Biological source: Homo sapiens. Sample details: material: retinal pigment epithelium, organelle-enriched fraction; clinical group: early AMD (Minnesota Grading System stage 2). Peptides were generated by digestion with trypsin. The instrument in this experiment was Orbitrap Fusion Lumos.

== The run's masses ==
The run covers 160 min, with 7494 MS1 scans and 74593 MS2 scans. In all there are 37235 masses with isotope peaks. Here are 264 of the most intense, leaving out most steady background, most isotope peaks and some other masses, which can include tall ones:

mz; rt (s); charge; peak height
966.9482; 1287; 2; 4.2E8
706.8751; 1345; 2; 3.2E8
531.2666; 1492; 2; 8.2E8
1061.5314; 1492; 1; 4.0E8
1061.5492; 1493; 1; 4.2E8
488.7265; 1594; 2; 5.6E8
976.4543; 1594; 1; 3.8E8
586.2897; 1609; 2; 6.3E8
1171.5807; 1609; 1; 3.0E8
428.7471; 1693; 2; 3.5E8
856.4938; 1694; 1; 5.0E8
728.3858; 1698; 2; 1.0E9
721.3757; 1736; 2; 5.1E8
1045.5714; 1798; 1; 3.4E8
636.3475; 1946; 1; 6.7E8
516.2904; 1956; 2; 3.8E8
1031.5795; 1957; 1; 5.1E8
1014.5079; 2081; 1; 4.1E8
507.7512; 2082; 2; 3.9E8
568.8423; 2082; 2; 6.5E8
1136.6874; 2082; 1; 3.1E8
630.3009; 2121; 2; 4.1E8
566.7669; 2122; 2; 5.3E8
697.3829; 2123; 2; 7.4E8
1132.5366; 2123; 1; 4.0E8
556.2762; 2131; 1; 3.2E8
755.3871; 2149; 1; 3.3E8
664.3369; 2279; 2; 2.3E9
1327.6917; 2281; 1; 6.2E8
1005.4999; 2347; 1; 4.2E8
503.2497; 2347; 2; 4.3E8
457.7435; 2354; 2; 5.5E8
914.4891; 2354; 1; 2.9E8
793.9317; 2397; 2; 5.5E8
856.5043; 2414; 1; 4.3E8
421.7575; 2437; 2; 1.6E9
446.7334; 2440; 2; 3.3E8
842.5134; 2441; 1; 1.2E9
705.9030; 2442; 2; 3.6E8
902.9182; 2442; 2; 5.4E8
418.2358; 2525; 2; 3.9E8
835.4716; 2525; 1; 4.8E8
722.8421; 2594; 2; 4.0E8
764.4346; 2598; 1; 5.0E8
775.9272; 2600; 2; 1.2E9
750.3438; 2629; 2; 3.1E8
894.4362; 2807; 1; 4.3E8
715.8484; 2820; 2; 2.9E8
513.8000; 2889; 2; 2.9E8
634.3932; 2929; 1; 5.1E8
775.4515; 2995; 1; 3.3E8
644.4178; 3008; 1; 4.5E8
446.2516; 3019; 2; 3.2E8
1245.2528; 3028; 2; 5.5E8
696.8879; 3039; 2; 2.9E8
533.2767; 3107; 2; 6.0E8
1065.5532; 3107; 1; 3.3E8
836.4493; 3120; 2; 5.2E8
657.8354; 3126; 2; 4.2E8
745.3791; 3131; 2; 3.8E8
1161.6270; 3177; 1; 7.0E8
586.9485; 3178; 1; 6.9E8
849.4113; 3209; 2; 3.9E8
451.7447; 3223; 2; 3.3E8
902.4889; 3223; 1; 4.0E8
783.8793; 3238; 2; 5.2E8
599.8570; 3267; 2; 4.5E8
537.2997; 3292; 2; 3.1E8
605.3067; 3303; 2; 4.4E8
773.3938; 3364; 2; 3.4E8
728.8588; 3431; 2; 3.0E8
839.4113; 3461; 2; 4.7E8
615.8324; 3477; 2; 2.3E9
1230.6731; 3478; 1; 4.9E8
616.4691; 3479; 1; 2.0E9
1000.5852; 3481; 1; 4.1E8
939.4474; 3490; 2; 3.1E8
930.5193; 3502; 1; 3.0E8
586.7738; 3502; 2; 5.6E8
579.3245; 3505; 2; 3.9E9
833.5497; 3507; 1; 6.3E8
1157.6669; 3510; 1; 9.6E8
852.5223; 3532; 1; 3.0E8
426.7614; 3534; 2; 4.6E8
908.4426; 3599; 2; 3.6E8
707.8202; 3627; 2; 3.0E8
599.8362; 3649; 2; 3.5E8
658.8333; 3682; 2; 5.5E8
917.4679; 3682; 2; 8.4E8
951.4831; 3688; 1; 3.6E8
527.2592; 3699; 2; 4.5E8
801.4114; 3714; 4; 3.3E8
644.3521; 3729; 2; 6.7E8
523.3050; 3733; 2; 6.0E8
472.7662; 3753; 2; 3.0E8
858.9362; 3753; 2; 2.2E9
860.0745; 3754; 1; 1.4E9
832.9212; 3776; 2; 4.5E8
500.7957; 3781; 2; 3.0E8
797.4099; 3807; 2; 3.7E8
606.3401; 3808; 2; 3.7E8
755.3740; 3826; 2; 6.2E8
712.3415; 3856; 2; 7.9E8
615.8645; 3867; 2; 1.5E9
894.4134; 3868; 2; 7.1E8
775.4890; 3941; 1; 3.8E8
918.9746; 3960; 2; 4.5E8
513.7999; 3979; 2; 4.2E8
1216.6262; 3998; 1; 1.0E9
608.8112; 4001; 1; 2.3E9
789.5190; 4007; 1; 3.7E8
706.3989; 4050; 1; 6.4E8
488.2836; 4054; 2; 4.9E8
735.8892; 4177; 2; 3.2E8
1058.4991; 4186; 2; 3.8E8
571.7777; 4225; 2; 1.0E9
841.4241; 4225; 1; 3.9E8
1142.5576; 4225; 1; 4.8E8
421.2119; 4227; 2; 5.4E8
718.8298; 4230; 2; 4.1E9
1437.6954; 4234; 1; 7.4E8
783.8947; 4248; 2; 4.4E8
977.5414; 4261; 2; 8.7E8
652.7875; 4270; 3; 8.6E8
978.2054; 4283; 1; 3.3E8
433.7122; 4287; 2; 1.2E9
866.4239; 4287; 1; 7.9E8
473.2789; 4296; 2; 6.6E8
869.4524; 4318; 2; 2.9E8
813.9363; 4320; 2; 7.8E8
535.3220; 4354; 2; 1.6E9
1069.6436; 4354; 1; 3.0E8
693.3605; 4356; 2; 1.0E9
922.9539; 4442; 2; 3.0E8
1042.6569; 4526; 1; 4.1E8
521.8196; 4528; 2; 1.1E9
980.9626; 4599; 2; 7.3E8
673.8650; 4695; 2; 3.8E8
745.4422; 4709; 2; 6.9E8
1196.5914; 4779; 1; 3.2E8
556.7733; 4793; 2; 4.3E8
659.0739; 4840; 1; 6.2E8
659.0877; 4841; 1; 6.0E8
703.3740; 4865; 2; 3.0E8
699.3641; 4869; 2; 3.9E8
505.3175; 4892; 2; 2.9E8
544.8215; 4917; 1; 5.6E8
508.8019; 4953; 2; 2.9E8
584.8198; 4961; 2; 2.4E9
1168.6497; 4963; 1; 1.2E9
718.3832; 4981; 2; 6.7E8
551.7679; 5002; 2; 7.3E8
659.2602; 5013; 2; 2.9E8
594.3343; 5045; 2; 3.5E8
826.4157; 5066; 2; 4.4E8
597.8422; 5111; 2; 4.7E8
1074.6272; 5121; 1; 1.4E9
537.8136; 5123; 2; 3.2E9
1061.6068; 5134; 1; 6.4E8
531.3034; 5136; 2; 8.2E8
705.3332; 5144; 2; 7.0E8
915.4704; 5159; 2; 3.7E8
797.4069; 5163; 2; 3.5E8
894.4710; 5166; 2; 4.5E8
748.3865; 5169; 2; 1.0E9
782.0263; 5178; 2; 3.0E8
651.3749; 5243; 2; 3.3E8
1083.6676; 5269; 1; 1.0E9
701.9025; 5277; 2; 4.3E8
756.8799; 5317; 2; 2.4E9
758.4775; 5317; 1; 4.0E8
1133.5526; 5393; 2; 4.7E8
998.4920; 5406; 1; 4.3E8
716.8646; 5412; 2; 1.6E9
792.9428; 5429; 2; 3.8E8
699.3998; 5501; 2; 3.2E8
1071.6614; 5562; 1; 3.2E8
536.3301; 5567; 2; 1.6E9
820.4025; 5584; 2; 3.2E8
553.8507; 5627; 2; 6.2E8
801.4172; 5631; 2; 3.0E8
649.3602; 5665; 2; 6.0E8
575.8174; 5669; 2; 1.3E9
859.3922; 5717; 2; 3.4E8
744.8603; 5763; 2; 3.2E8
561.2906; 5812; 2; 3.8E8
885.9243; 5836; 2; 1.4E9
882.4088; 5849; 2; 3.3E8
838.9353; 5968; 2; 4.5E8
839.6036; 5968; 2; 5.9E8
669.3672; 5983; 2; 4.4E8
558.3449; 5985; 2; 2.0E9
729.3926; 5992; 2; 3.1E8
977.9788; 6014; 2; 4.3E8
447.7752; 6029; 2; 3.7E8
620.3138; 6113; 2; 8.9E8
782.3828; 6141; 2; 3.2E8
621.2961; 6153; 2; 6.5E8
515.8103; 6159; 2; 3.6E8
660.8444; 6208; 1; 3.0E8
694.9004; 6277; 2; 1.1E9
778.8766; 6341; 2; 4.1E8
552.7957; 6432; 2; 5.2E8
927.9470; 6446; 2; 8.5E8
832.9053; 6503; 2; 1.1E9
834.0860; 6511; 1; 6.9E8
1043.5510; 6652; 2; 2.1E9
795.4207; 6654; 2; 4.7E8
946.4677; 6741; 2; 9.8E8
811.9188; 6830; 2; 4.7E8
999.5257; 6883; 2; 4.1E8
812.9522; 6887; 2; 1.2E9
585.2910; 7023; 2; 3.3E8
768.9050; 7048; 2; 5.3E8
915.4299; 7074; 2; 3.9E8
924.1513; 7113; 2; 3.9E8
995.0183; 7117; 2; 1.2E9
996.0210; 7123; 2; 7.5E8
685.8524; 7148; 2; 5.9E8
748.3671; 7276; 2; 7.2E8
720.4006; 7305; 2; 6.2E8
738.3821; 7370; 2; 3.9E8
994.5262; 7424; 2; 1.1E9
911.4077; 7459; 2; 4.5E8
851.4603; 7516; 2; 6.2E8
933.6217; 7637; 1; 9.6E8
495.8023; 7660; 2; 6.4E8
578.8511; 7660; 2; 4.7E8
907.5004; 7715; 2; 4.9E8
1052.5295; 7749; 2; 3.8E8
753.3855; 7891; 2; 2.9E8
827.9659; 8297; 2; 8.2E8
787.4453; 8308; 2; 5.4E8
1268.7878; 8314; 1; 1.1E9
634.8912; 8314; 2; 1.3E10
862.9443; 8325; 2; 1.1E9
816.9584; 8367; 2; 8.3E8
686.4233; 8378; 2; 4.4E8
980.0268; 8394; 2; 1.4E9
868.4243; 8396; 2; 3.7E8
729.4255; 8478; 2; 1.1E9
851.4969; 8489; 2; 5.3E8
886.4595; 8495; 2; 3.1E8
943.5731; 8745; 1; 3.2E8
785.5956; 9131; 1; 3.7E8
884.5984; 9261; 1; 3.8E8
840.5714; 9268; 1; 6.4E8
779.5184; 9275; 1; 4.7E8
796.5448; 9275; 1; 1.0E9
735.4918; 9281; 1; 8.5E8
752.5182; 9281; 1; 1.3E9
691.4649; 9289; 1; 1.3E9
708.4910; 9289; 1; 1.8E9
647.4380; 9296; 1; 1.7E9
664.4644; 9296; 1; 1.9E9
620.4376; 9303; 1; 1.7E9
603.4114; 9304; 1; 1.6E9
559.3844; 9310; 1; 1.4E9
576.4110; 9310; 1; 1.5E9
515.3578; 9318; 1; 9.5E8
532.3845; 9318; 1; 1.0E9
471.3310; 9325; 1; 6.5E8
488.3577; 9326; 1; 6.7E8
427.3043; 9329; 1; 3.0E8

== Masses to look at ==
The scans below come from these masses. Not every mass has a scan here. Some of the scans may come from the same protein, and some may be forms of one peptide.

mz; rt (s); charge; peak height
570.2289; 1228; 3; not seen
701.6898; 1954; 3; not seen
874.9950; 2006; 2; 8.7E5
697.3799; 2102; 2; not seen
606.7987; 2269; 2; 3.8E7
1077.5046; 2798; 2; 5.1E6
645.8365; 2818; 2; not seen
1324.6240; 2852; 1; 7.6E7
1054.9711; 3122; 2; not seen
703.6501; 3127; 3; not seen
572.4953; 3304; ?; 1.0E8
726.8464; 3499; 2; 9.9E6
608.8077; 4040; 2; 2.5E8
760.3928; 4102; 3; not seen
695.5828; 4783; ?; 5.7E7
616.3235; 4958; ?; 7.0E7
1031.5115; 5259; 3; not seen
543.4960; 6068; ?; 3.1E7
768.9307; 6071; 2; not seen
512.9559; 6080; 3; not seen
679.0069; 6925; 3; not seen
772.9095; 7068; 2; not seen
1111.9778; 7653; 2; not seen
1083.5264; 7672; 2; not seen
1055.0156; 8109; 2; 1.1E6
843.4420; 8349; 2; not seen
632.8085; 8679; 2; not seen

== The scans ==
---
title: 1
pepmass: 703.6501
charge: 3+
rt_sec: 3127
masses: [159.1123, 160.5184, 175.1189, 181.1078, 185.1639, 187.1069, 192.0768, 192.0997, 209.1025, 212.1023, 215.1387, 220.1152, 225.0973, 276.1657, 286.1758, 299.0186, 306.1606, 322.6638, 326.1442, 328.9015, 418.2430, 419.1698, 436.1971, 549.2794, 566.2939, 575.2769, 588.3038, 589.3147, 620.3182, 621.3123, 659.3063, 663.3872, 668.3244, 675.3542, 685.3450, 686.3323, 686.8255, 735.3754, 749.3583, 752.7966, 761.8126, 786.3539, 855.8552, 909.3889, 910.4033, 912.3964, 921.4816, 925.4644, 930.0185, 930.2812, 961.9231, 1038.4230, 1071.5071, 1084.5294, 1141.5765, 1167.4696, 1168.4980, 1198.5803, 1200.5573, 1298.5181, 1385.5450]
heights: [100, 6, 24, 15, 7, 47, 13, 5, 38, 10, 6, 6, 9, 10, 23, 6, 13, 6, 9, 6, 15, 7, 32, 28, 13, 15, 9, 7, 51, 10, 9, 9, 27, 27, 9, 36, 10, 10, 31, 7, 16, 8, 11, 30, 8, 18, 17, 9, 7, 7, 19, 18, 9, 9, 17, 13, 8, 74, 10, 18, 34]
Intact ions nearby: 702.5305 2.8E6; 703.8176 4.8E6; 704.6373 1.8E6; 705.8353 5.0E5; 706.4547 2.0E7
Hits:
- SVVLTSHSMEEC[+57.0215]EALC[+57.0215]TR, 99%
Marked peaks: [(159.11, "a2"), (175.12, "y1"), (187.11, "b2"), (215.14, "internal LT"), (225.10, "internal SH"), (276.17, "y2"), (286.18, "b3"), (326.14, "internal TSH"), (419.17, "y3-NH3"), (436.20, "y3"), (549.28, "y4"), (620.32, "y5"), (749.36, "y6"), (752.80, "y12-H2O^2"), (761.81, "y12^2"), (855.86, "y14^2"), (909.39, "y7"), (912.40, "y15^2"), (961.92, "y16^2"), (1038.42, "y8"), (1071.51, "b10"), (1167.47, "y9"), (1200.56, "b11"), (1298.52, "y10"), (1385.55, "y11")]

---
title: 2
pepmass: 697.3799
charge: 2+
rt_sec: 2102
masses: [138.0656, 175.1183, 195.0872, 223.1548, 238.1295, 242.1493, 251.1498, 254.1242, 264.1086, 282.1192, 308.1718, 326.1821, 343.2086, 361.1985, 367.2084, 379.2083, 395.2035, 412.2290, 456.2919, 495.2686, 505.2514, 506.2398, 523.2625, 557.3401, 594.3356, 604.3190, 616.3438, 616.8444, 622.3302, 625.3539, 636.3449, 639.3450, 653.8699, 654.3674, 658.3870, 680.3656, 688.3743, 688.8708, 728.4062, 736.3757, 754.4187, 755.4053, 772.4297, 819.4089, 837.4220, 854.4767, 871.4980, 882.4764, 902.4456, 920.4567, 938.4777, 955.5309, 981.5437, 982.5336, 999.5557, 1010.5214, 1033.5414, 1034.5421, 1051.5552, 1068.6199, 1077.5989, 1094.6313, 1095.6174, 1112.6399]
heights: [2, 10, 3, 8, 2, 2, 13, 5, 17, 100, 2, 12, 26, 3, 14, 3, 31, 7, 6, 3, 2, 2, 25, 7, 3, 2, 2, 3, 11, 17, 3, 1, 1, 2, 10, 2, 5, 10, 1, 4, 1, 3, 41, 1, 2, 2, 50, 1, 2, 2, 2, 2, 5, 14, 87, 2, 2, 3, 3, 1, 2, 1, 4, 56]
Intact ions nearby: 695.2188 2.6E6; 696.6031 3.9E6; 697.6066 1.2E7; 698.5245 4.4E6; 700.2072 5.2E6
Hits:
- SGHLQVNTTLPAR, 99%
Marked peaks: [(175.12, "y1"), (195.09, "internal GH"), (223.15, "internal HL-CO"), (242.15, "internal LQ"), (251.15, "internal HL"), (254.12, "a3"), (264.11, "b3-H2O"), (282.12, "b3"), (308.17, "internal GHL"), (326.18, "y3-NH3"), (343.21, "y3"), (367.21, "a4"), (379.21, "internal HLQ"), (395.20, "b4"), (456.29, "y4"), (495.27, "a5"), (505.25, "b5-H2O"), (506.24, "b5-NH3"), (523.26, "b5"), (557.34, "y5"), (594.34, "a6"), (604.32, "b6-H2O"), (616.34, "y11-H2O^2"), (616.84, "y11-NH3^2"), (622.33, "b6"), (625.35, "y11^2"), (653.87, "y12^2"), (654.37, "y12^2 M+1"), (658.39, "y6"), (688.37, "precursor-H2O^2"), (688.87, "precursor-NH3^2"), (736.38, "b7"), (754.42, "y7-H2O"), (755.41, "y7-NH3"), (772.43, "y7"), (819.41, "b8-H2O"), (837.42, "b8"), (854.48, "y8-NH3"), (871.50, "y8"), (920.46, "b9-H2O"), (981.54, "y9-H2O"), (982.53, "y9-NH3"), (999.56, "y9"), (1033.54, "b10-H2O"), (1051.56, "b10"), (1094.63, "y10-H2O"), (1095.62, "y10-NH3"), (1112.64, "y10")]

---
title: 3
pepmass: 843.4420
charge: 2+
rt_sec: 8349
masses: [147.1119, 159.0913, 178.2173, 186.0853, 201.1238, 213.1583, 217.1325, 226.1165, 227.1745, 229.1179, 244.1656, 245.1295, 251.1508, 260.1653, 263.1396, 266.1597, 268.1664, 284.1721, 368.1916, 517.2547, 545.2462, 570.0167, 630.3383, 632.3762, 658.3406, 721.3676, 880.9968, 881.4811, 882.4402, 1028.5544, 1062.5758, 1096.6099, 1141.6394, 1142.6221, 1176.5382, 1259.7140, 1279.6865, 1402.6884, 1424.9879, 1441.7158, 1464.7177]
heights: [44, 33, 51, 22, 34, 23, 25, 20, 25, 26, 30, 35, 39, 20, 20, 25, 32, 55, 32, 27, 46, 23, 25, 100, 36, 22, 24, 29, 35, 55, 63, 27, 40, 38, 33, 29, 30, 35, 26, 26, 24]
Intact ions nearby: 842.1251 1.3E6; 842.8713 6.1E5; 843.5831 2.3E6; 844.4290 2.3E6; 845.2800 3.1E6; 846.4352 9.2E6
Hits: unidentified

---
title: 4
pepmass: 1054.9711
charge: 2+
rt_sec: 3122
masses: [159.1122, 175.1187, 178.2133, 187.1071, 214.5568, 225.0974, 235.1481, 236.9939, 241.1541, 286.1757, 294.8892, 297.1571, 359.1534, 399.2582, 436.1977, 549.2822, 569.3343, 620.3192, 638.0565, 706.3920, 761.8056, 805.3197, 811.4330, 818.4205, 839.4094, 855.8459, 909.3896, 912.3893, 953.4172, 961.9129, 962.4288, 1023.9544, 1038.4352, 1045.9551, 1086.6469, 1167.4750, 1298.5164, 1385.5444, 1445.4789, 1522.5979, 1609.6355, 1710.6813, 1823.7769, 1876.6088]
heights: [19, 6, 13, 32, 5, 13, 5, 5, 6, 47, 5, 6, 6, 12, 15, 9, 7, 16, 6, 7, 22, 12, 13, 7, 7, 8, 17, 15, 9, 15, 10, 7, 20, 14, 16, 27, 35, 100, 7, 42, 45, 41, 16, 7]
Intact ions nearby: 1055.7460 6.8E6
Same neutral mass as scan 1, at another charge and at about the same time. The peaks in common include scan 1's y8, y9, y10, y11, y12^2, y14^2, y15^2 and y16^2.
Hits:
- SVVLTSHSMEEC[+57.0215]EALC[+57.0215]TR, 99%
Marked peaks: [(159.11, "a2"), (175.12, "y1"), (187.11, "b2"), (225.10, "internal SH"), (286.18, "b3"), (399.26, "b4"), (436.20, "y3"), (549.28, "y4"), (569.33, "b6-H2O"), (620.32, "y5"), (706.39, "b7-H2O"), (761.81, "y12^2"), (805.32, "y13^2"), (811.43, "b8"), (855.85, "y14^2"), (909.39, "y7"), (912.39, "y15^2"), (953.42, "y16-NH3^2"), (961.91, "y16^2"), (1038.44, "y8"), (1045.96, "precursor-H2O^2"), (1167.48, "y9"), (1298.52, "y10"), (1385.54, "y11"), (1522.60, "y12"), (1609.64, "y13"), (1710.68, "y14"), (1823.78, "y15")]

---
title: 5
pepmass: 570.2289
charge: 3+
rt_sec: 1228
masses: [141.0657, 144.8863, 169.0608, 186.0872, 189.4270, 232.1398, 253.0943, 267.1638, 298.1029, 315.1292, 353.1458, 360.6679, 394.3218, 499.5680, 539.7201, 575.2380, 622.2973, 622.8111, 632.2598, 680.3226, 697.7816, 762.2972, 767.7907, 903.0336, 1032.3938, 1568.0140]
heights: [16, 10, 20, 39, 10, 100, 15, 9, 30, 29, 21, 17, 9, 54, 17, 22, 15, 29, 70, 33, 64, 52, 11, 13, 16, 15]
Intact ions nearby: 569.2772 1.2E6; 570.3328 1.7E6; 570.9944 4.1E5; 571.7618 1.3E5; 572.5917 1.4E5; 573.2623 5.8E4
Hits:
- ANEMNANEDC[+57.0215]RGDGR, 99%
Marked peaks: [(169.06, "b2-NH3"), (186.09, "b2"), (232.14, "y2"), (298.10, "b3-NH3"), (315.13, "b3"), (360.67, "y6^2"), (539.72, "y9^2"), (575.24, "y10^2"), (632.26, "y11^2"), (697.78, "y12^2"), (762.30, "y13^2"), (767.79, "b14^2")]

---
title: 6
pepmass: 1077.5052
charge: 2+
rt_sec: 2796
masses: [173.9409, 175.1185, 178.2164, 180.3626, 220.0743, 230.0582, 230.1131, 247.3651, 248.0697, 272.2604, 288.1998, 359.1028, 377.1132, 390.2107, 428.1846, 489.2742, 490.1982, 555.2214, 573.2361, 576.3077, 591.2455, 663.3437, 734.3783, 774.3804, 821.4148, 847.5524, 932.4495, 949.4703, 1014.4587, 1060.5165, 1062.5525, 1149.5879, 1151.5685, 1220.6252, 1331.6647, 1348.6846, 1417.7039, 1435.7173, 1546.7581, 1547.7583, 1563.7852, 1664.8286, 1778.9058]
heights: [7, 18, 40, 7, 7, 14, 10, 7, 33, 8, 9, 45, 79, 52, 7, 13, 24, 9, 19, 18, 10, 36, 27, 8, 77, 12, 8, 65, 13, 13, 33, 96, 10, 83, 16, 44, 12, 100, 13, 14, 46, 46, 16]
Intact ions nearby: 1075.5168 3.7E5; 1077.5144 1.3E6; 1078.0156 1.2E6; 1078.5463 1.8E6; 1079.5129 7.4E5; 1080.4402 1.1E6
Hits:
- C[+57.0215]SELTQSQASLQSASSVGSAR, 99%
Marked peaks: [(175.12, "y1"), (220.07, "a2"), (230.06, "b2-H2O"), (230.11, "internal TQ"), (248.07, "b2"), (359.10, "b3-H2O"), (377.11, "b3"), (390.21, "y4"), (489.27, "y5"), (490.20, "b4"), (573.24, "b5-H2O"), (576.31, "y6"), (591.25, "b5"), (663.34, "y7"), (734.38, "y8"), (821.41, "y9"), (932.45, "y10-NH3"), (949.47, "y10"), (1062.55, "y11"), (1149.59, "y12"), (1220.63, "y13"), (1331.66, "y14-NH3"), (1348.68, "y14"), (1417.70, "y15-H2O"), (1435.72, "y15"), (1546.76, "y16-NH3"), (1547.76, "y16-NH3 M+1"), (1563.79, "y16"), (1664.83, "y17")]

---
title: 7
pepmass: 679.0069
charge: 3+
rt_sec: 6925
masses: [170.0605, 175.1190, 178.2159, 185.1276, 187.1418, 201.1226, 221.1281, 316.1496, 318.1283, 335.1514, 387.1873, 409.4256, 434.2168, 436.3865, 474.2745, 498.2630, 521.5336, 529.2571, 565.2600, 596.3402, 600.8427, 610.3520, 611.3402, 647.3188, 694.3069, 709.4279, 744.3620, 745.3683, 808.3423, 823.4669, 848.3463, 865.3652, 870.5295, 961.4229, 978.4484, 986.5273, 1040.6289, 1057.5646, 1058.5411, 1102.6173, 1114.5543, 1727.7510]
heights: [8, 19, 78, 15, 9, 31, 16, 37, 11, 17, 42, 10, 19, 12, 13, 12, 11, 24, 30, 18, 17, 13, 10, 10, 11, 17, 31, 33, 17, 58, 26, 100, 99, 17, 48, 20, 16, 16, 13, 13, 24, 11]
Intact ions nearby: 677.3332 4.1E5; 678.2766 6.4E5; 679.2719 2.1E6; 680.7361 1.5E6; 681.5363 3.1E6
Hits:
- VPTINAINYALGNEMVC[+57.0215]R, 98%
Marked peaks: [(175.12, "y1"), (185.13, "internal AI"), (318.13, "y2-NH3"), (335.15, "y2"), (434.22, "y3"), (565.26, "y4"), (596.34, "b6"), (610.35, "internal PTINAI"), (694.31, "y5"), (709.43, "b7"), (808.34, "y6"), (823.47, "b8"), (848.35, "y7-NH3"), (865.37, "y7"), (961.42, "y8-NH3"), (978.45, "y8"), (986.53, "b9"), (1057.56, "b10")]

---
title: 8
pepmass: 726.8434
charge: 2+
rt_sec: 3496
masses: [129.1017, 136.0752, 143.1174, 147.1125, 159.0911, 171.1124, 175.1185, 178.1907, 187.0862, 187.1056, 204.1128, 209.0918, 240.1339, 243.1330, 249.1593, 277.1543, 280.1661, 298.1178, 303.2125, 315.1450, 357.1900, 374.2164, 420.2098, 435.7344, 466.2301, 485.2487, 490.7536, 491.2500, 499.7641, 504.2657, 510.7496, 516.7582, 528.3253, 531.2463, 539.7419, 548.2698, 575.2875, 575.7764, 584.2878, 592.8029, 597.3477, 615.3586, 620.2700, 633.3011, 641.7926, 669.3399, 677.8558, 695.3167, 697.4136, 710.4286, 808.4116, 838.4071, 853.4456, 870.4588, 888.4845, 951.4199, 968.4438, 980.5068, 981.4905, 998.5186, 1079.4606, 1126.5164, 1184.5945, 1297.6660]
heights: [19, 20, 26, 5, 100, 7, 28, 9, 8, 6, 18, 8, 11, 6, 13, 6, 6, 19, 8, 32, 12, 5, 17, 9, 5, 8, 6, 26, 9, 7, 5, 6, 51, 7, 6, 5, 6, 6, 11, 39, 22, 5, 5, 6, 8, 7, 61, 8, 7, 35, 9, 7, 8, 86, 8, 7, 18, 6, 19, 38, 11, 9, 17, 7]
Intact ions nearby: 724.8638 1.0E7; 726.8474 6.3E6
Hits:
- GIWQC[+57.0215]LS[+79.9663]PQKR, 99%
Marked peaks: [(143.12, "a2"), (159.09, "Imm-W"), (171.11, "b2"), (175.12, "y1"), (303.21, "y2"), (315.15, "internal WQ"), (357.19, "b3"), (435.73, "y7-H3PO4^2"), (485.25, "b4"), (499.76, "y8-H3PO4^2"), (528.33, "y4"), (539.74, "y8-H2O^2"), (592.80, "y9-H3PO4^2"), (597.35, "y5-H3PO4"), (641.79, "y9^2"), (677.86, "precursor-H3PO4^2"), (695.32, "y5"), (710.43, "y6-H3PO4"), (808.41, "y6"), (870.46, "y7-H3PO4"), (951.42, "y7-NH3"), (968.44, "y7"), (998.52, "y8-H3PO4"), (1079.46, "y8-NH3"), (1184.59, "y9-H3PO4"), (1297.67, "y10-H3PO4")]

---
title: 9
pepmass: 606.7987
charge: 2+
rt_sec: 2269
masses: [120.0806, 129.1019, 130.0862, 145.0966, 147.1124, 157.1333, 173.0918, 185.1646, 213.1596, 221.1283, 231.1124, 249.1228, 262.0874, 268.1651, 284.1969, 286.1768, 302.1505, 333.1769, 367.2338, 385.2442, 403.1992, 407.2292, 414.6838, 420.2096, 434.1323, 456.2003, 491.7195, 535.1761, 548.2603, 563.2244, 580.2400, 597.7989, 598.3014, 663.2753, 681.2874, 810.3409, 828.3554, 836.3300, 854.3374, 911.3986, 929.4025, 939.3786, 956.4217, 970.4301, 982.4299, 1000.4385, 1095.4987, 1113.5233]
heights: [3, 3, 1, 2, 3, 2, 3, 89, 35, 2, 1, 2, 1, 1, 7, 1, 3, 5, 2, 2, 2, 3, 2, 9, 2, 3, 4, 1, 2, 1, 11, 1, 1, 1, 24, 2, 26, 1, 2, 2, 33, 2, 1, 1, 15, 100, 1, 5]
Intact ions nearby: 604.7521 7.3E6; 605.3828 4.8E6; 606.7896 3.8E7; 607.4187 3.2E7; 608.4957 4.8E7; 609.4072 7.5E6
Hits:
- VIATFTC[+57.0215]SGEK, 99%
Marked peaks: [(120.08, "Imm-F"), (129.10, "y1-H2O"), (130.09, "y1-NH3"), (145.10, "internal AT-CO"), (147.11, "y1"), (173.09, "internal AT"), (185.16, "a2"), (213.16, "b2"), (221.13, "internal TF-CO"), (231.11, "internal TF-H2O"), (249.12, "internal TF"), (262.09, "internal TC[+57.0215]"), (268.17, "internal IAT-H2O"), (284.20, "b3"), (286.18, "internal IAT"), (333.18, "y3"), (367.23, "b4-H2O"), (385.24, "b4"), (414.68, "y7^2"), (420.21, "y4"), (434.13, "internal C[+57.0215]SGE"), (456.20, "y8-H2O^2"), (491.72, "y9-H2O^2"), (548.26, "y10-H2O^2"), (580.24, "y5"), (597.80, "precursor-H2O^2"), (598.30, "precursor-H2O^2 M+1"), (663.28, "y6-H2O"), (681.29, "y6"), (810.34, "y7-H2O"), (828.36, "y7"), (911.40, "y8-H2O"), (929.40, "y8"), (982.43, "y9-H2O"), (1000.44, "y9"), (1113.52, "y10")]

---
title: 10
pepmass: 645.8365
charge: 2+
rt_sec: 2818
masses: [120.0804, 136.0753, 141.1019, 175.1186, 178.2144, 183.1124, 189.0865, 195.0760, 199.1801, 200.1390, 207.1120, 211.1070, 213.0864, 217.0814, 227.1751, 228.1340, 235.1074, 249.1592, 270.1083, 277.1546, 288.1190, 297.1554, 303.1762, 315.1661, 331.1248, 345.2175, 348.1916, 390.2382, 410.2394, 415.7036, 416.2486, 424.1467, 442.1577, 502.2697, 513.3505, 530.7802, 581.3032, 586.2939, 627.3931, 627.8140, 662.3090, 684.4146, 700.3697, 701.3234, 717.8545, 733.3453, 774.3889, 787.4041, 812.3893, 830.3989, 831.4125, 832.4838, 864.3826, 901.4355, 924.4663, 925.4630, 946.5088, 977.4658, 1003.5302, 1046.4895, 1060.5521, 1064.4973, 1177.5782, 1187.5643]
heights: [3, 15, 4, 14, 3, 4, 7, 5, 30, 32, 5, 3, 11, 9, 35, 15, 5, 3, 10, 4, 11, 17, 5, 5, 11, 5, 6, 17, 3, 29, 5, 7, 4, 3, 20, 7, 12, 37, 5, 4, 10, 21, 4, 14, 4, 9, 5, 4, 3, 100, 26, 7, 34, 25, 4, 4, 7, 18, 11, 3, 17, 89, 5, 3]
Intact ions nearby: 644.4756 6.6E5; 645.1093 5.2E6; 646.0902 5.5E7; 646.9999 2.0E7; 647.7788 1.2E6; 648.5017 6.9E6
Hits:
- ILYAPAGSEVDR, 99%
Marked peaks: [(136.08, "Imm-Y"), (175.12, "y1"), (189.09, "internal SE-CO"), (199.18, "a2"), (207.11, "internal YA-CO"), (217.08, "internal SE"), (227.18, "b2"), (235.11, "internal YA"), (249.16, "internal LY-CO"), (277.15, "internal LY"), (297.16, "internal APAG"), (348.19, "internal LYA"), (390.24, "b3"), (415.70, "y8^2"), (662.31, "y6"), (733.35, "y7"), (812.39, "y8-H2O"), (830.40, "y8"), (901.44, "y9"), (1046.49, "y10-H2O"), (1064.50, "y10"), (1177.58, "y11")]
Probable second peptide in the scan: NLSIYDGPEQR [z=2] - b2 228.13, y2 303.18, b3 315.17, y5 586.29, y6 701.32, y7 864.38, y8 977.47

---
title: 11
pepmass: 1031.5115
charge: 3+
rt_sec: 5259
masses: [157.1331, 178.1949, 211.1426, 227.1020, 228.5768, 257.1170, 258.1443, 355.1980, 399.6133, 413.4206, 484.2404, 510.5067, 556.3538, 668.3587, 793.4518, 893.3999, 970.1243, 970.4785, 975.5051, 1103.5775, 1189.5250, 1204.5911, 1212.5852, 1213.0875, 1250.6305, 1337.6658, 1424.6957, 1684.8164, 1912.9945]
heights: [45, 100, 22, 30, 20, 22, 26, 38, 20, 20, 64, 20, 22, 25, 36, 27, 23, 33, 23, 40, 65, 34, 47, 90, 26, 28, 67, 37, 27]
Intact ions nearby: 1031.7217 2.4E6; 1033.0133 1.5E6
Hits:
- ALPEKEPLVSDNNPYSSFGATLVRDDEK at M+1, 90%
Marked peaks: [(157.13, "a2"), (258.14, "y2-H2O"), (355.20, "internal PEK"), (484.24, "internal PEKE"), (668.36, "b6"), (975.51, "y8"), (1103.58, "y10"), (1212.59, "y22^2"), (1213.09, "y22^2 M+1"), (1250.63, "y11"), (1337.67, "y12"), (1424.70, "y13"), (1684.82, "y15")]

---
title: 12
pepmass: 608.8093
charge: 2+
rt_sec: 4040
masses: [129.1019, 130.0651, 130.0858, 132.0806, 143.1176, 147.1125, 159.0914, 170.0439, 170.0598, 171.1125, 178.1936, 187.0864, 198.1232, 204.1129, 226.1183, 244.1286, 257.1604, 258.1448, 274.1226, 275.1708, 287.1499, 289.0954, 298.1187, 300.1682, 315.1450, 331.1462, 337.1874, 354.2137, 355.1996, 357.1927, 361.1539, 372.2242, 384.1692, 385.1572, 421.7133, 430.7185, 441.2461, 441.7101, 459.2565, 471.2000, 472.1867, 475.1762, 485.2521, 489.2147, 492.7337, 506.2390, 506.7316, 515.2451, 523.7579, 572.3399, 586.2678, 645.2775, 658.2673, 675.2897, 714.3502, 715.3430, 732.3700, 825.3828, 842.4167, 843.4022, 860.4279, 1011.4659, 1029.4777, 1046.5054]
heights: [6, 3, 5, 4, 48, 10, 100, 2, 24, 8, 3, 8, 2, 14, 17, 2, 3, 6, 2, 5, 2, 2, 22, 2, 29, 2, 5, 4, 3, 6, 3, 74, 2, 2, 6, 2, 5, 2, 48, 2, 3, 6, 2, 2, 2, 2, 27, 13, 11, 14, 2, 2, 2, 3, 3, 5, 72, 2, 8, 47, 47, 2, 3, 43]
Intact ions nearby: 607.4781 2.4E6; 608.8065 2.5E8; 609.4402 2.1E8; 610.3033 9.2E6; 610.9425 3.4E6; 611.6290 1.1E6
Compared with scan 8, this peptide measures about 236.07 Da lighter. Shared peaks include that scan's b2, b3 and b4. Moved by the same mass, divided by the ion's charge: that scan's y5 to 459.26 (y4 here), y6 to 572.34 (y5 here), y7 to 732.37 (y6 here), y9^2 to 523.76 (y8^2 here).
Hits:
- GIWQC[+57.0215]LSPQK, 99%
Marked peaks: [(129.10, "y1-H2O"), (130.09, "y1-NH3"), (143.12, "a2"), (147.11, "y1"), (159.09, "Imm-W"), (171.11, "b2"), (198.12, "internal PQ-CO"), (226.12, "internal PQ"), (257.16, "y2-H2O"), (258.14, "y2-NH3"), (274.12, "internal C[+57.0215]L"), (275.17, "y2"), (287.15, "internal WQ-CO"), (289.10, "internal QC[+57.0215]"), (300.17, "internal IW"), (315.15, "internal WQ"), (354.21, "y3-H2O"), (355.20, "y3-NH3"), (357.19, "b3"), (361.15, "internal C[+57.0215]LS"), (372.22, "y3"), (421.71, "y7-H2O^2"), (430.72, "y7^2"), (441.25, "y4-H2O"), (459.26, "y4"), (475.18, "internal WQC[+57.0215]"), (485.25, "b4"), (489.21, "internal QC[+57.0215]LS"), (515.25, "y8-NH3^2"), (523.76, "y8^2"), (572.34, "y5"), (645.28, "b5"), (715.34, "y6-NH3"), (732.37, "y6"), (842.42, "y7-H2O"), (843.40, "y7-NH3"), (860.43, "y7"), (1029.48, "y8-NH3"), (1046.51, "y8")]

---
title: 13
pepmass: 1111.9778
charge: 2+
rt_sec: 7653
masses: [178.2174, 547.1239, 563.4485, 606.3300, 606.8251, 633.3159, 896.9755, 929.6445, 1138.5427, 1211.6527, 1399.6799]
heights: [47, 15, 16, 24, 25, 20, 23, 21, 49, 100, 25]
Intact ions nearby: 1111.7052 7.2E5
Hits:
- GFSC[+57.0215]EEDFIYENVESELR, 60%
- none of these, 40%
Marked peaks: [(633.32, "y5"), (1138.54, "y9")]

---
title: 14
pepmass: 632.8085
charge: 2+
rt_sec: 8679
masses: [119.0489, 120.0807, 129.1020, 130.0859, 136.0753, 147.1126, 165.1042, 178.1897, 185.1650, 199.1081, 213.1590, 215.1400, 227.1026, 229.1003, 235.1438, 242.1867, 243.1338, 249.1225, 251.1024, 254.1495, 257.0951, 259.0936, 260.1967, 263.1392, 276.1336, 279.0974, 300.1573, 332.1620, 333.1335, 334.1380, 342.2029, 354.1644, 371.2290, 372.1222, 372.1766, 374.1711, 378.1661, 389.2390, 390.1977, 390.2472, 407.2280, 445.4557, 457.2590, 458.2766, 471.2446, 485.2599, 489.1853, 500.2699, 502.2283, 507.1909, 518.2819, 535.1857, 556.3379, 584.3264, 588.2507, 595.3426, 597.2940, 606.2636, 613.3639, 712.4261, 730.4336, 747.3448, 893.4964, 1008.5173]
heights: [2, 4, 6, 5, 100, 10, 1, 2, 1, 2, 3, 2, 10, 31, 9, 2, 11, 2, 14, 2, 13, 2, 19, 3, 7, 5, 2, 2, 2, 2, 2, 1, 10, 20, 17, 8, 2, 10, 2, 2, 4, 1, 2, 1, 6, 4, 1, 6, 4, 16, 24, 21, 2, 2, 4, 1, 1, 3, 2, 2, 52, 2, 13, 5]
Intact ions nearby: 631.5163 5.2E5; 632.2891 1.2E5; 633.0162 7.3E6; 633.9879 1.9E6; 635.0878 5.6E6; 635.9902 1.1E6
Hits:
- C[+39.9949]LDYVLEELK, 75%
- none of these, 25%
Marked peaks: [(129.10, "y1-H2O"), (130.09, "y1-NH3"), (136.08, "Imm-Y"), (147.11, "y1"), (185.17, "internal VL-CO"), (213.16, "internal VL"), (215.14, "internal LE-CO"), (229.10, "a2"), (235.14, "internal YV-CO"), (242.19, "y2-H2O"), (243.13, "internal LE"), (251.10, "internal DY-CO"), (257.10, "b2"), (259.09, "internal EE"), (260.20, "y2"), (263.14, "internal YV"), (279.10, "internal DY"), (342.20, "internal VLE"), (354.16, "internal LEE-H2O"), (371.23, "y3-H2O"), (372.12, "b3"), (372.18, "internal LEE"), (378.17, "internal DYV"), (389.24, "y3"), (471.24, "internal VLEE"), (485.26, "internal LEEL"), (500.27, "y4-H2O"), (507.19, "a4"), (518.28, "y4"), (535.19, "b4"), (712.43, "y6-H2O"), (730.43, "y6"), (893.50, "y7"), (1008.52, "y8")]

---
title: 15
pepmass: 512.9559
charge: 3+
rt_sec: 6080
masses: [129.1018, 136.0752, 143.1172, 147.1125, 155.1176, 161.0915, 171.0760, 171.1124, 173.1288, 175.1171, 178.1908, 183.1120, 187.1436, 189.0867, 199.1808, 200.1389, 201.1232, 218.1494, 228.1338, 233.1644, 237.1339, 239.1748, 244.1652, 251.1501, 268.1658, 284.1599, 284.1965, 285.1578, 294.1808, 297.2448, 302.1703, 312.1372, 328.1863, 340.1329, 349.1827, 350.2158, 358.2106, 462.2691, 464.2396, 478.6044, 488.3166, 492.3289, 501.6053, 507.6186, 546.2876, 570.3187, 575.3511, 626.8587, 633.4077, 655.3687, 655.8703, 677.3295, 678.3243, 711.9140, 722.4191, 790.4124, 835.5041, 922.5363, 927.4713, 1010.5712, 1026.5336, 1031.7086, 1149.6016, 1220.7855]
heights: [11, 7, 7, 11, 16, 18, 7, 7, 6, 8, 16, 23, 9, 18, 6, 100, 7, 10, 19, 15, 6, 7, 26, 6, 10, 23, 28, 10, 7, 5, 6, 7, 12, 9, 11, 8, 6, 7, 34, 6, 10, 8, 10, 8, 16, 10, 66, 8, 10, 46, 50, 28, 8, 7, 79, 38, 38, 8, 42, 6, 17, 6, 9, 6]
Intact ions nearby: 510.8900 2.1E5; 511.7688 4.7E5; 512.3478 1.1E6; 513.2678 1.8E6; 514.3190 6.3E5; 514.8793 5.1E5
Hits:
- NLGLLVHLMTSNPK, 99%
Marked peaks: [(129.10, "y1-H2O"), (147.11, "y1"), (200.14, "a2"), (228.13, "b2"), (244.17, "y2"), (284.20, "internal LGL"), (285.16, "b3"), (350.22, "internal LVH"), (358.21, "y3"), (464.24, "y8^2"), (546.29, "y5"), (570.32, "y10^2"), (626.86, "y11^2"), (655.37, "y12^2"), (655.87, "y12^2 M+1"), (677.33, "y6"), (711.91, "y13^2"), (790.41, "y7"), (927.47, "y8"), (1026.53, "y9")]

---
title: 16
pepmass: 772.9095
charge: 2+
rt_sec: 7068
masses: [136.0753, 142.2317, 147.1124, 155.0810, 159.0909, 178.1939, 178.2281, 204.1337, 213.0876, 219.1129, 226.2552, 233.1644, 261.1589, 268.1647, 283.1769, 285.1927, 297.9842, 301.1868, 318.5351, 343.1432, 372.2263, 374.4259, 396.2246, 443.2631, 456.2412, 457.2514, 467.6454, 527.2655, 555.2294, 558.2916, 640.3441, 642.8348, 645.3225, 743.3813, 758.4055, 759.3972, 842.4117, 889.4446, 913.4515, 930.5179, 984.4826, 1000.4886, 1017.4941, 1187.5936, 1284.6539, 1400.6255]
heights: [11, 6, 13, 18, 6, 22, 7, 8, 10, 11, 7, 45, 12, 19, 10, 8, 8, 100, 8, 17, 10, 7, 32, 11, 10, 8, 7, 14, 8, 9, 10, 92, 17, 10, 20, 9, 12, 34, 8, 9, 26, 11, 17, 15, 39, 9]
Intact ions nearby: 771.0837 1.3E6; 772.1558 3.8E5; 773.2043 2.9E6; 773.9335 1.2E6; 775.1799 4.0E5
Hits:
- FIPGLQMLSDAAPGK, 99%
Marked peaks: [(147.11, "y1"), (155.08, "internal PG"), (204.13, "y2"), (233.16, "a2"), (261.16, "b2"), (268.16, "internal IPG"), (283.18, "y3-H2O"), (301.19, "y3"), (372.23, "y4"), (396.22, "internal PGLQ"), (443.26, "y5"), (527.27, "internal PGLQM"), (558.29, "y6"), (640.34, "internal PGLQML"), (642.83, "y13^2"), (645.32, "y7"), (758.41, "y8"), (889.44, "y9"), (1000.49, "y10-NH3"), (1017.49, "y10"), (1187.59, "y12"), (1284.65, "y13")]

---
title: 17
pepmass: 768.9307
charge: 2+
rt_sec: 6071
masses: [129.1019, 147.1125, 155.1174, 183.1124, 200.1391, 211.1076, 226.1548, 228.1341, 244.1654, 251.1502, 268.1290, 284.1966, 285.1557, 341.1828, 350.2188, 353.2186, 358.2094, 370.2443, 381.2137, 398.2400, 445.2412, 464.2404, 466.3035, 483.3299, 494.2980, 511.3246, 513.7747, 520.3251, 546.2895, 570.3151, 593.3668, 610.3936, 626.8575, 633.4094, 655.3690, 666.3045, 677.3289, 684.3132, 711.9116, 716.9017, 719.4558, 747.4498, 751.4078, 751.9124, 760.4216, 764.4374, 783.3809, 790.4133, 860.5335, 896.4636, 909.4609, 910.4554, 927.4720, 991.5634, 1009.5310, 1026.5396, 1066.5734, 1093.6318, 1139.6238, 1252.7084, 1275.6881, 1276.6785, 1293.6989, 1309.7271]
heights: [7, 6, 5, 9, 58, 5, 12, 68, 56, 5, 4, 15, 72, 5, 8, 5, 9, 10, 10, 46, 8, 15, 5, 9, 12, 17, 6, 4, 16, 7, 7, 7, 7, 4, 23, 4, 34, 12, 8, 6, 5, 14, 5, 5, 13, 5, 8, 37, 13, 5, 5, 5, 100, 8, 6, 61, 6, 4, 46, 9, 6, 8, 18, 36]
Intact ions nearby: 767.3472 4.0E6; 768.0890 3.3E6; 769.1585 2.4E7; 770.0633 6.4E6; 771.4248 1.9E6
Same neutral mass as scan 15, at another charge and at about the same time. The peaks in common include scan 15's y7, y8, y8^2, y9, y10^2, y11^2, y12^2 and y13^2.
Hits:
- NLGLLVHLMTSNPK, 99%
Marked peaks: [(129.10, "y1-H2O"), (147.11, "y1"), (200.14, "a2"), (211.11, "b2-NH3"), (226.15, "y2-H2O"), (228.13, "b2"), (244.17, "y2"), (251.15, "internal HL"), (268.13, "b3-NH3"), (284.20, "internal LGL"), (285.16, "b3"), (341.18, "y3-NH3"), (350.22, "internal LVH"), (358.21, "y3"), (370.24, "a4"), (381.21, "b4-NH3"), (398.24, "b4"), (445.24, "y4"), (464.24, "y8^2"), (483.33, "a5"), (494.30, "b5-NH3"), (511.32, "b5"), (513.77, "y9^2"), (546.29, "y5"), (570.32, "y10^2"), (593.37, "b6-NH3"), (610.39, "b6"), (626.86, "y11^2"), (655.37, "y12^2"), (677.33, "y6"), (711.91, "y13^2"), (719.46, "a7"), (747.45, "b7"), (760.42, "precursor-NH3^2"), (790.41, "y7"), (860.53, "b8"), (909.46, "y8-H2O"), (927.47, "y8"), (1026.54, "y9"), (1139.62, "y10"), (1252.71, "y11"), (1275.69, "b12-H2O"), (1276.68, "b12-NH3"), (1293.70, "b12"), (1309.73, "y12")]

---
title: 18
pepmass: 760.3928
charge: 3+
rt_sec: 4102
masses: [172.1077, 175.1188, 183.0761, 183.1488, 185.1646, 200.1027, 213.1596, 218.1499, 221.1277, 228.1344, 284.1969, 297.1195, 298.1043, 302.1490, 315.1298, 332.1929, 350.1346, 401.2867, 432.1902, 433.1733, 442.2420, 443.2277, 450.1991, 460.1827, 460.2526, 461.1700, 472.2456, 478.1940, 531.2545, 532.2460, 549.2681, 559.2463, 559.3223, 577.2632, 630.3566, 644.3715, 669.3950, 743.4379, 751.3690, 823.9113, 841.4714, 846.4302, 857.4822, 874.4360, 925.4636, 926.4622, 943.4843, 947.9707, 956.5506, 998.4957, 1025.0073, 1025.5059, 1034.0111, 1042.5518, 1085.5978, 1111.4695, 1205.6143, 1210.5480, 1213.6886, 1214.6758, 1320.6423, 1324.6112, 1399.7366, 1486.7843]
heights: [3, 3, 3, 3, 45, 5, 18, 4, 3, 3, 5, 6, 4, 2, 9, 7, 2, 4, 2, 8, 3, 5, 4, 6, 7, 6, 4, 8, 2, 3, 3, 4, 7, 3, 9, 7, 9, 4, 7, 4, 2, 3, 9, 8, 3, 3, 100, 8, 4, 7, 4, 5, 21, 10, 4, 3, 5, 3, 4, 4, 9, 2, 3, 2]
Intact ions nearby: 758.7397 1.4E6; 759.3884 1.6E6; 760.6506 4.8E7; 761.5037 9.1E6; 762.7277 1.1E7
Relative to scan 9, this peptide measures about 1066.57 Da heavier. Shared peaks include that scan's b2 and b3. Shifted by that mass, divided by the ion's charge: scan 9's y1 to 1213.69 (y11 here), y4 to 1486.78 (y14 here), y7^2 to 947.97 (y17^2 here).
Hits:
- VIATFTC[+57.0215]SGEKEVNLAVQNAK, 99%
Marked peaks: [(185.16, "a2"), (213.16, "b2"), (218.15, "y2"), (228.13, "internal NL"), (284.20, "b3"), (332.19, "y3"), (442.24, "y4-H2O"), (443.23, "y4-NH3"), (460.25, "y4"), (559.32, "y5"), (630.36, "y6"), (743.44, "y7"), (823.91, "y15^2"), (857.48, "y8"), (874.44, "y16^2"), (947.97, "y17^2"), (956.55, "y9"), (998.50, "y18^2"), (1025.01, "y19-H2O^2"), (1025.51, "y19-NH3^2"), (1034.01, "y19^2"), (1085.60, "y10"), (1213.69, "y11"), (1486.78, "y14")]
Probable second peptide in the scan: QADYVPSDQDLLR [z=2] - y1 175.12, b2 200.10, b3 315.13, y3 401.29, b4 478.19, b5 577.26, y5 644.37, y7 846.43, y8 943.48, y9 1042.55, y10 1205.61, y11 1320.64

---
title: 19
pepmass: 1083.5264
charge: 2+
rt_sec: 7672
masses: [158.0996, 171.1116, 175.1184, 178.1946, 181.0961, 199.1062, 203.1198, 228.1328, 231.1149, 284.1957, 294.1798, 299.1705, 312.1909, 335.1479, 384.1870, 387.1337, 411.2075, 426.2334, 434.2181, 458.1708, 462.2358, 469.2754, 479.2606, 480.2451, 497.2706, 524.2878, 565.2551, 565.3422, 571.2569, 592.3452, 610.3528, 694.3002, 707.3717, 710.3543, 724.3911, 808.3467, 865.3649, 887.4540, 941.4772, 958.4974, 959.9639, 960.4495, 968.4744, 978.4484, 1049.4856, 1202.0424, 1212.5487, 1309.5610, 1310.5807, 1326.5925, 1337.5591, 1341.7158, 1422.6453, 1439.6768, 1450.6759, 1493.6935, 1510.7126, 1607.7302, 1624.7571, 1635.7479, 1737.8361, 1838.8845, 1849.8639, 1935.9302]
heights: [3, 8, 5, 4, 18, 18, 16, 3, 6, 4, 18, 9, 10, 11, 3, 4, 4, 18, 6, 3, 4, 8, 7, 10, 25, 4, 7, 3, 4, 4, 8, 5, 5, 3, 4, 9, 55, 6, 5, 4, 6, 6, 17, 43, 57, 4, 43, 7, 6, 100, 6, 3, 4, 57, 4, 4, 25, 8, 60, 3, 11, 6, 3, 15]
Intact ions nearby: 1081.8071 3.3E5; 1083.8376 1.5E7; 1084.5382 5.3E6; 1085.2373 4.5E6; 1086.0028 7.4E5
Against scan 7, the neutral mass is about 131.04 Da heavier. The peaks in common include scan 7's y1, y2, y3, y4, y5, y6, y7 and y8.
Hits:
- MVPTINAINYALGNEMVC[+57.0215]R, 99%
Marked peaks: [(171.11, "internal LG"), (175.12, "y1"), (181.10, "internal PT-H2O"), (199.11, "internal PT"), (203.12, "a2"), (228.13, "internal IN"), (231.11, "b2"), (294.18, "internal PTI-H2O"), (299.17, "internal INA"), (312.19, "internal PTI"), (335.15, "y2"), (411.21, "b4-H2O"), (426.23, "internal PTIN"), (434.22, "y3"), (462.24, "internal AINY"), (497.27, "internal PTINA"), (524.29, "b5-H2O"), (565.26, "y4"), (610.35, "internal PTINAI"), (694.30, "y5"), (710.35, "b7-NH3"), (808.35, "y6"), (865.36, "y7"), (959.96, "y17-NH3^2"), (968.47, "y17^2"), (978.45, "y8"), (1049.49, "y9"), (1212.55, "y10"), (1309.56, "y11-NH3"), (1326.59, "y11"), (1422.65, "y12-NH3"), (1439.68, "y12"), (1493.69, "y13-NH3"), (1510.71, "y13"), (1607.73, "y14-NH3"), (1624.76, "y14"), (1737.84, "y15"), (1838.88, "y16"), (1935.93, "y17")]

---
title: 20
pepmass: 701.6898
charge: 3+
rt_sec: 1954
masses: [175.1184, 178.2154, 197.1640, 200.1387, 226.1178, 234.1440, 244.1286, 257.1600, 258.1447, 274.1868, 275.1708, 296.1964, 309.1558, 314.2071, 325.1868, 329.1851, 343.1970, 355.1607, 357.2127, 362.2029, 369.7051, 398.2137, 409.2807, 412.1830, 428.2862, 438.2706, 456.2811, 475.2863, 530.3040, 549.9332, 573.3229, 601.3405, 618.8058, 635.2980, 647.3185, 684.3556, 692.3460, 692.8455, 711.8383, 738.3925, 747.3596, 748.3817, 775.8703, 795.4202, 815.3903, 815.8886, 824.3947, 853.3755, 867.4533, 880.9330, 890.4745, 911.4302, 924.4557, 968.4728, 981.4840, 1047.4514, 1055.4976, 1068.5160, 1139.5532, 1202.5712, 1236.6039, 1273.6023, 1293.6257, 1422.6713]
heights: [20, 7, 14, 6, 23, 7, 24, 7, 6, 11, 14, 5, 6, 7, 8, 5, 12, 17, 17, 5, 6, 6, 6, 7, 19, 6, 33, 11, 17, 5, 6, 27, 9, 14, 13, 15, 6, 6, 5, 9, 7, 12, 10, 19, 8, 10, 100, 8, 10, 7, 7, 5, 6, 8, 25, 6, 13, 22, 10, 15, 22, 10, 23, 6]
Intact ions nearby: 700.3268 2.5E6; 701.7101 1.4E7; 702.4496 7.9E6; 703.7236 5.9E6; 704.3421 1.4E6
Hits:
- KDVLPGAEGPASGEGHAGNLAR, 99%
Marked peaks: [(175.12, "y1"), (226.12, "b2-H2O"), (244.13, "b2"), (325.19, "b3-H2O"), (343.20, "b3"), (355.16, "internal PGAE"), (369.71, "y7^2"), (398.21, "y8^2"), (412.18, "internal PGAEG"), (428.29, "a4"), (438.27, "b4-H2O"), (456.28, "b4"), (530.30, "y5"), (601.34, "y6"), (618.81, "y13^2"), (647.32, "y14^2"), (711.84, "y15^2"), (738.39, "y7"), (747.36, "y16^2"), (775.87, "y17^2"), (795.42, "y8"), (815.39, "y18-H2O^2"), (815.89, "b18^2"), (824.39, "y18^2"), (867.45, "b9"), (880.93, "y19^2"), (924.46, "y9"), (981.48, "y10"), (1068.52, "y11"), (1139.55, "y12"), (1236.60, "y13"), (1293.63, "y14"), (1422.67, "y15")]

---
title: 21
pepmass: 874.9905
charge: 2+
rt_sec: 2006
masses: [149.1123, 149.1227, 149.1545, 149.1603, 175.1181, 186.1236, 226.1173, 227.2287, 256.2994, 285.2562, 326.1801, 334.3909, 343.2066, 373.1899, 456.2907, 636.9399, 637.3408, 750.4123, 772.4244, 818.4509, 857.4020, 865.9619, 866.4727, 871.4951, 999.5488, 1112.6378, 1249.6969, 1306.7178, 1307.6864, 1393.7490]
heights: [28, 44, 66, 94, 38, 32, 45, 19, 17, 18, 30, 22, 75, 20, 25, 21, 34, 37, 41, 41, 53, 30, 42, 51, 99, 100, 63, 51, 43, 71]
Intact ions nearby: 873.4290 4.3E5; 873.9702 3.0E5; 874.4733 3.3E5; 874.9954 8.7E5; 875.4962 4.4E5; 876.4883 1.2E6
Relative to scan 2, this peptide measures about 355.22 Da heavier. The peaks in common include scan 2's y1, y3, y4, y7, y8, y9 and y10. Shifted by that mass: that scan's b3 to 637.34 (b6 here).
Hits:
- LGK[+57.0215]SGHLQVNTTLPAR, 70%
- none of these, 30%
Marked peaks: [(175.12, "y1"), (326.18, "y3-NH3"), (343.21, "y3"), (456.29, "y4"), (637.34, "b6"), (772.42, "y7"), (818.45, "y15^2"), (866.47, "precursor-NH3^2"), (871.50, "y8"), (999.55, "y9"), (1112.64, "y10"), (1249.70, "y11"), (1306.72, "y12"), (1393.75, "y13")]

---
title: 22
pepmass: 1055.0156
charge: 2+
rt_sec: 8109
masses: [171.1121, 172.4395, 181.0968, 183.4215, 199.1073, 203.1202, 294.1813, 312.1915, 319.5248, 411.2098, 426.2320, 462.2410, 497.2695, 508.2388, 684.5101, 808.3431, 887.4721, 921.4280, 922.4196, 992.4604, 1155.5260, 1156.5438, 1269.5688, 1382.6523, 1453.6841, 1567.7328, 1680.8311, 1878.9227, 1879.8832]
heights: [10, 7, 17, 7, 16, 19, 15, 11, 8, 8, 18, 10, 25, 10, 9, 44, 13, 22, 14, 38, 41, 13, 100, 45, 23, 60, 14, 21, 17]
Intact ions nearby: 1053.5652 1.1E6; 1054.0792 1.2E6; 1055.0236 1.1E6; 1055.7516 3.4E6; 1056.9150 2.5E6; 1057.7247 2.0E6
Against scan 19, the neutral mass is about 57.02 Da lighter. Moved by the same mass: scan 19's y4 to 508.24, y7 to 808.34, y8 to 921.43, y9 to 992.46, y10 to 1155.53.
Hits:
- MVPTINAINYALGNEMVCR, 99%
Marked peaks: [(171.11, "internal LG"), (181.10, "internal PT-H2O"), (199.11, "internal PT"), (203.12, "a2"), (294.18, "internal PTI-H2O"), (312.19, "internal PTI"), (411.21, "b4-H2O"), (426.23, "internal PTIN"), (497.27, "internal PTINA"), (508.24, "y4"), (808.34, "y7"), (921.43, "y8"), (992.46, "y9"), (1155.53, "y10"), (1269.57, "y11"), (1382.65, "y12"), (1453.68, "y13"), (1567.73, "y14"), (1680.83, "y15"), (1878.92, "y17")]

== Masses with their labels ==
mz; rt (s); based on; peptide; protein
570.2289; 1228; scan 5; ANEMNANEDC[+57.0215]RGDGR; CYP4V2
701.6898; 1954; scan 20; KDVLPGAEGPASGEGHAGNLAR; ABCA2
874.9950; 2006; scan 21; LGK[+57.0215]SGHLQVNTTLPAR (uncertain); RGR, if the peptide is right
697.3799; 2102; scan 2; SGHLQVNTTLPAR; RGR
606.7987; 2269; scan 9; VIATFTC[+57.0215]SGEK; ALDH9A1
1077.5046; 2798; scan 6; C[+57.0215]SELTQSQASLQSASSVGSAR; ABCA2
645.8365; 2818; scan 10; ILYAPAGSEVDR; ABCA2
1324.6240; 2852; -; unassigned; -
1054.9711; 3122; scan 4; SVVLTSHSMEEC[+57.0215]EALC[+57.0215]TR; ABCA2 (or a close relative)
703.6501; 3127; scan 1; SVVLTSHSMEEC[+57.0215]EALC[+57.0215]TR; ABCA2 (or a close relative)
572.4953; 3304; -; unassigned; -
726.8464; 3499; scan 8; GIWQC[+57.0215]LS[+79.9663]PQKR; RGR
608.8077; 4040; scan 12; GIWQC[+57.0215]LSPQK; RGR
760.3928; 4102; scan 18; VIATFTC[+57.0215]SGEKEVNLAVQNAK; ALDH9A1
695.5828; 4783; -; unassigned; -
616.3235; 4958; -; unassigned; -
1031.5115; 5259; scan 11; ALPEKEPLVSDNNPYSSFGATLVRDDEK at M+1; MREG
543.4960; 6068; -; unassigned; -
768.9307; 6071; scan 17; NLGLLVHLMTSNPK; ABCA2
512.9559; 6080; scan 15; NLGLLVHLMTSNPK; ABCA2
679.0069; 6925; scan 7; VPTINAINYALGNEMVC[+57.0215]R; RGR
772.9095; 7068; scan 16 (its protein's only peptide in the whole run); FIPGLQMLSDAAPGK; TFB1M (rests on one peptide)
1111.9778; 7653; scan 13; GFSC[+57.0215]EEDFIYENVESELR (uncertain); ANO8, if the peptide is right
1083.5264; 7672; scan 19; MVPTINAINYALGNEMVC[+57.0215]R; RGR
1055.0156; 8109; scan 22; MVPTINAINYALGNEMVCR; RGR
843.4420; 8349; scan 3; unassigned; -
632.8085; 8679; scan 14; C[+39.9949]LDYVLEELK (uncertain); PRODH, if the peptide is right

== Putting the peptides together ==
- Scans 1, 4, 6, 10, 15, 17 and 20: 5 peptides of ATP-binding cassette sub-family A member 2 (ABCA2, Q9BZC7). These scans cover residues 445-470, 1340-1382 and 2237-2254 of its 2435 residues. 1 of the peptides could also come from a close relative.
- Scans 2, 7, 8, 12, 19 and 22: 5 peptides of RPE-retinal G protein-coupled receptor (RGR, P47804). These scans cover residues 206-218 and 256-285 of its 291 residues. Scan 21 may belong here too.
- Scans 9 and 18: 2 peptides of 4-trimethylaminobutyraldehyde dehydrogenase (ALDH9A1, P49189). These scans cover residues 39-59 of its 494 residues.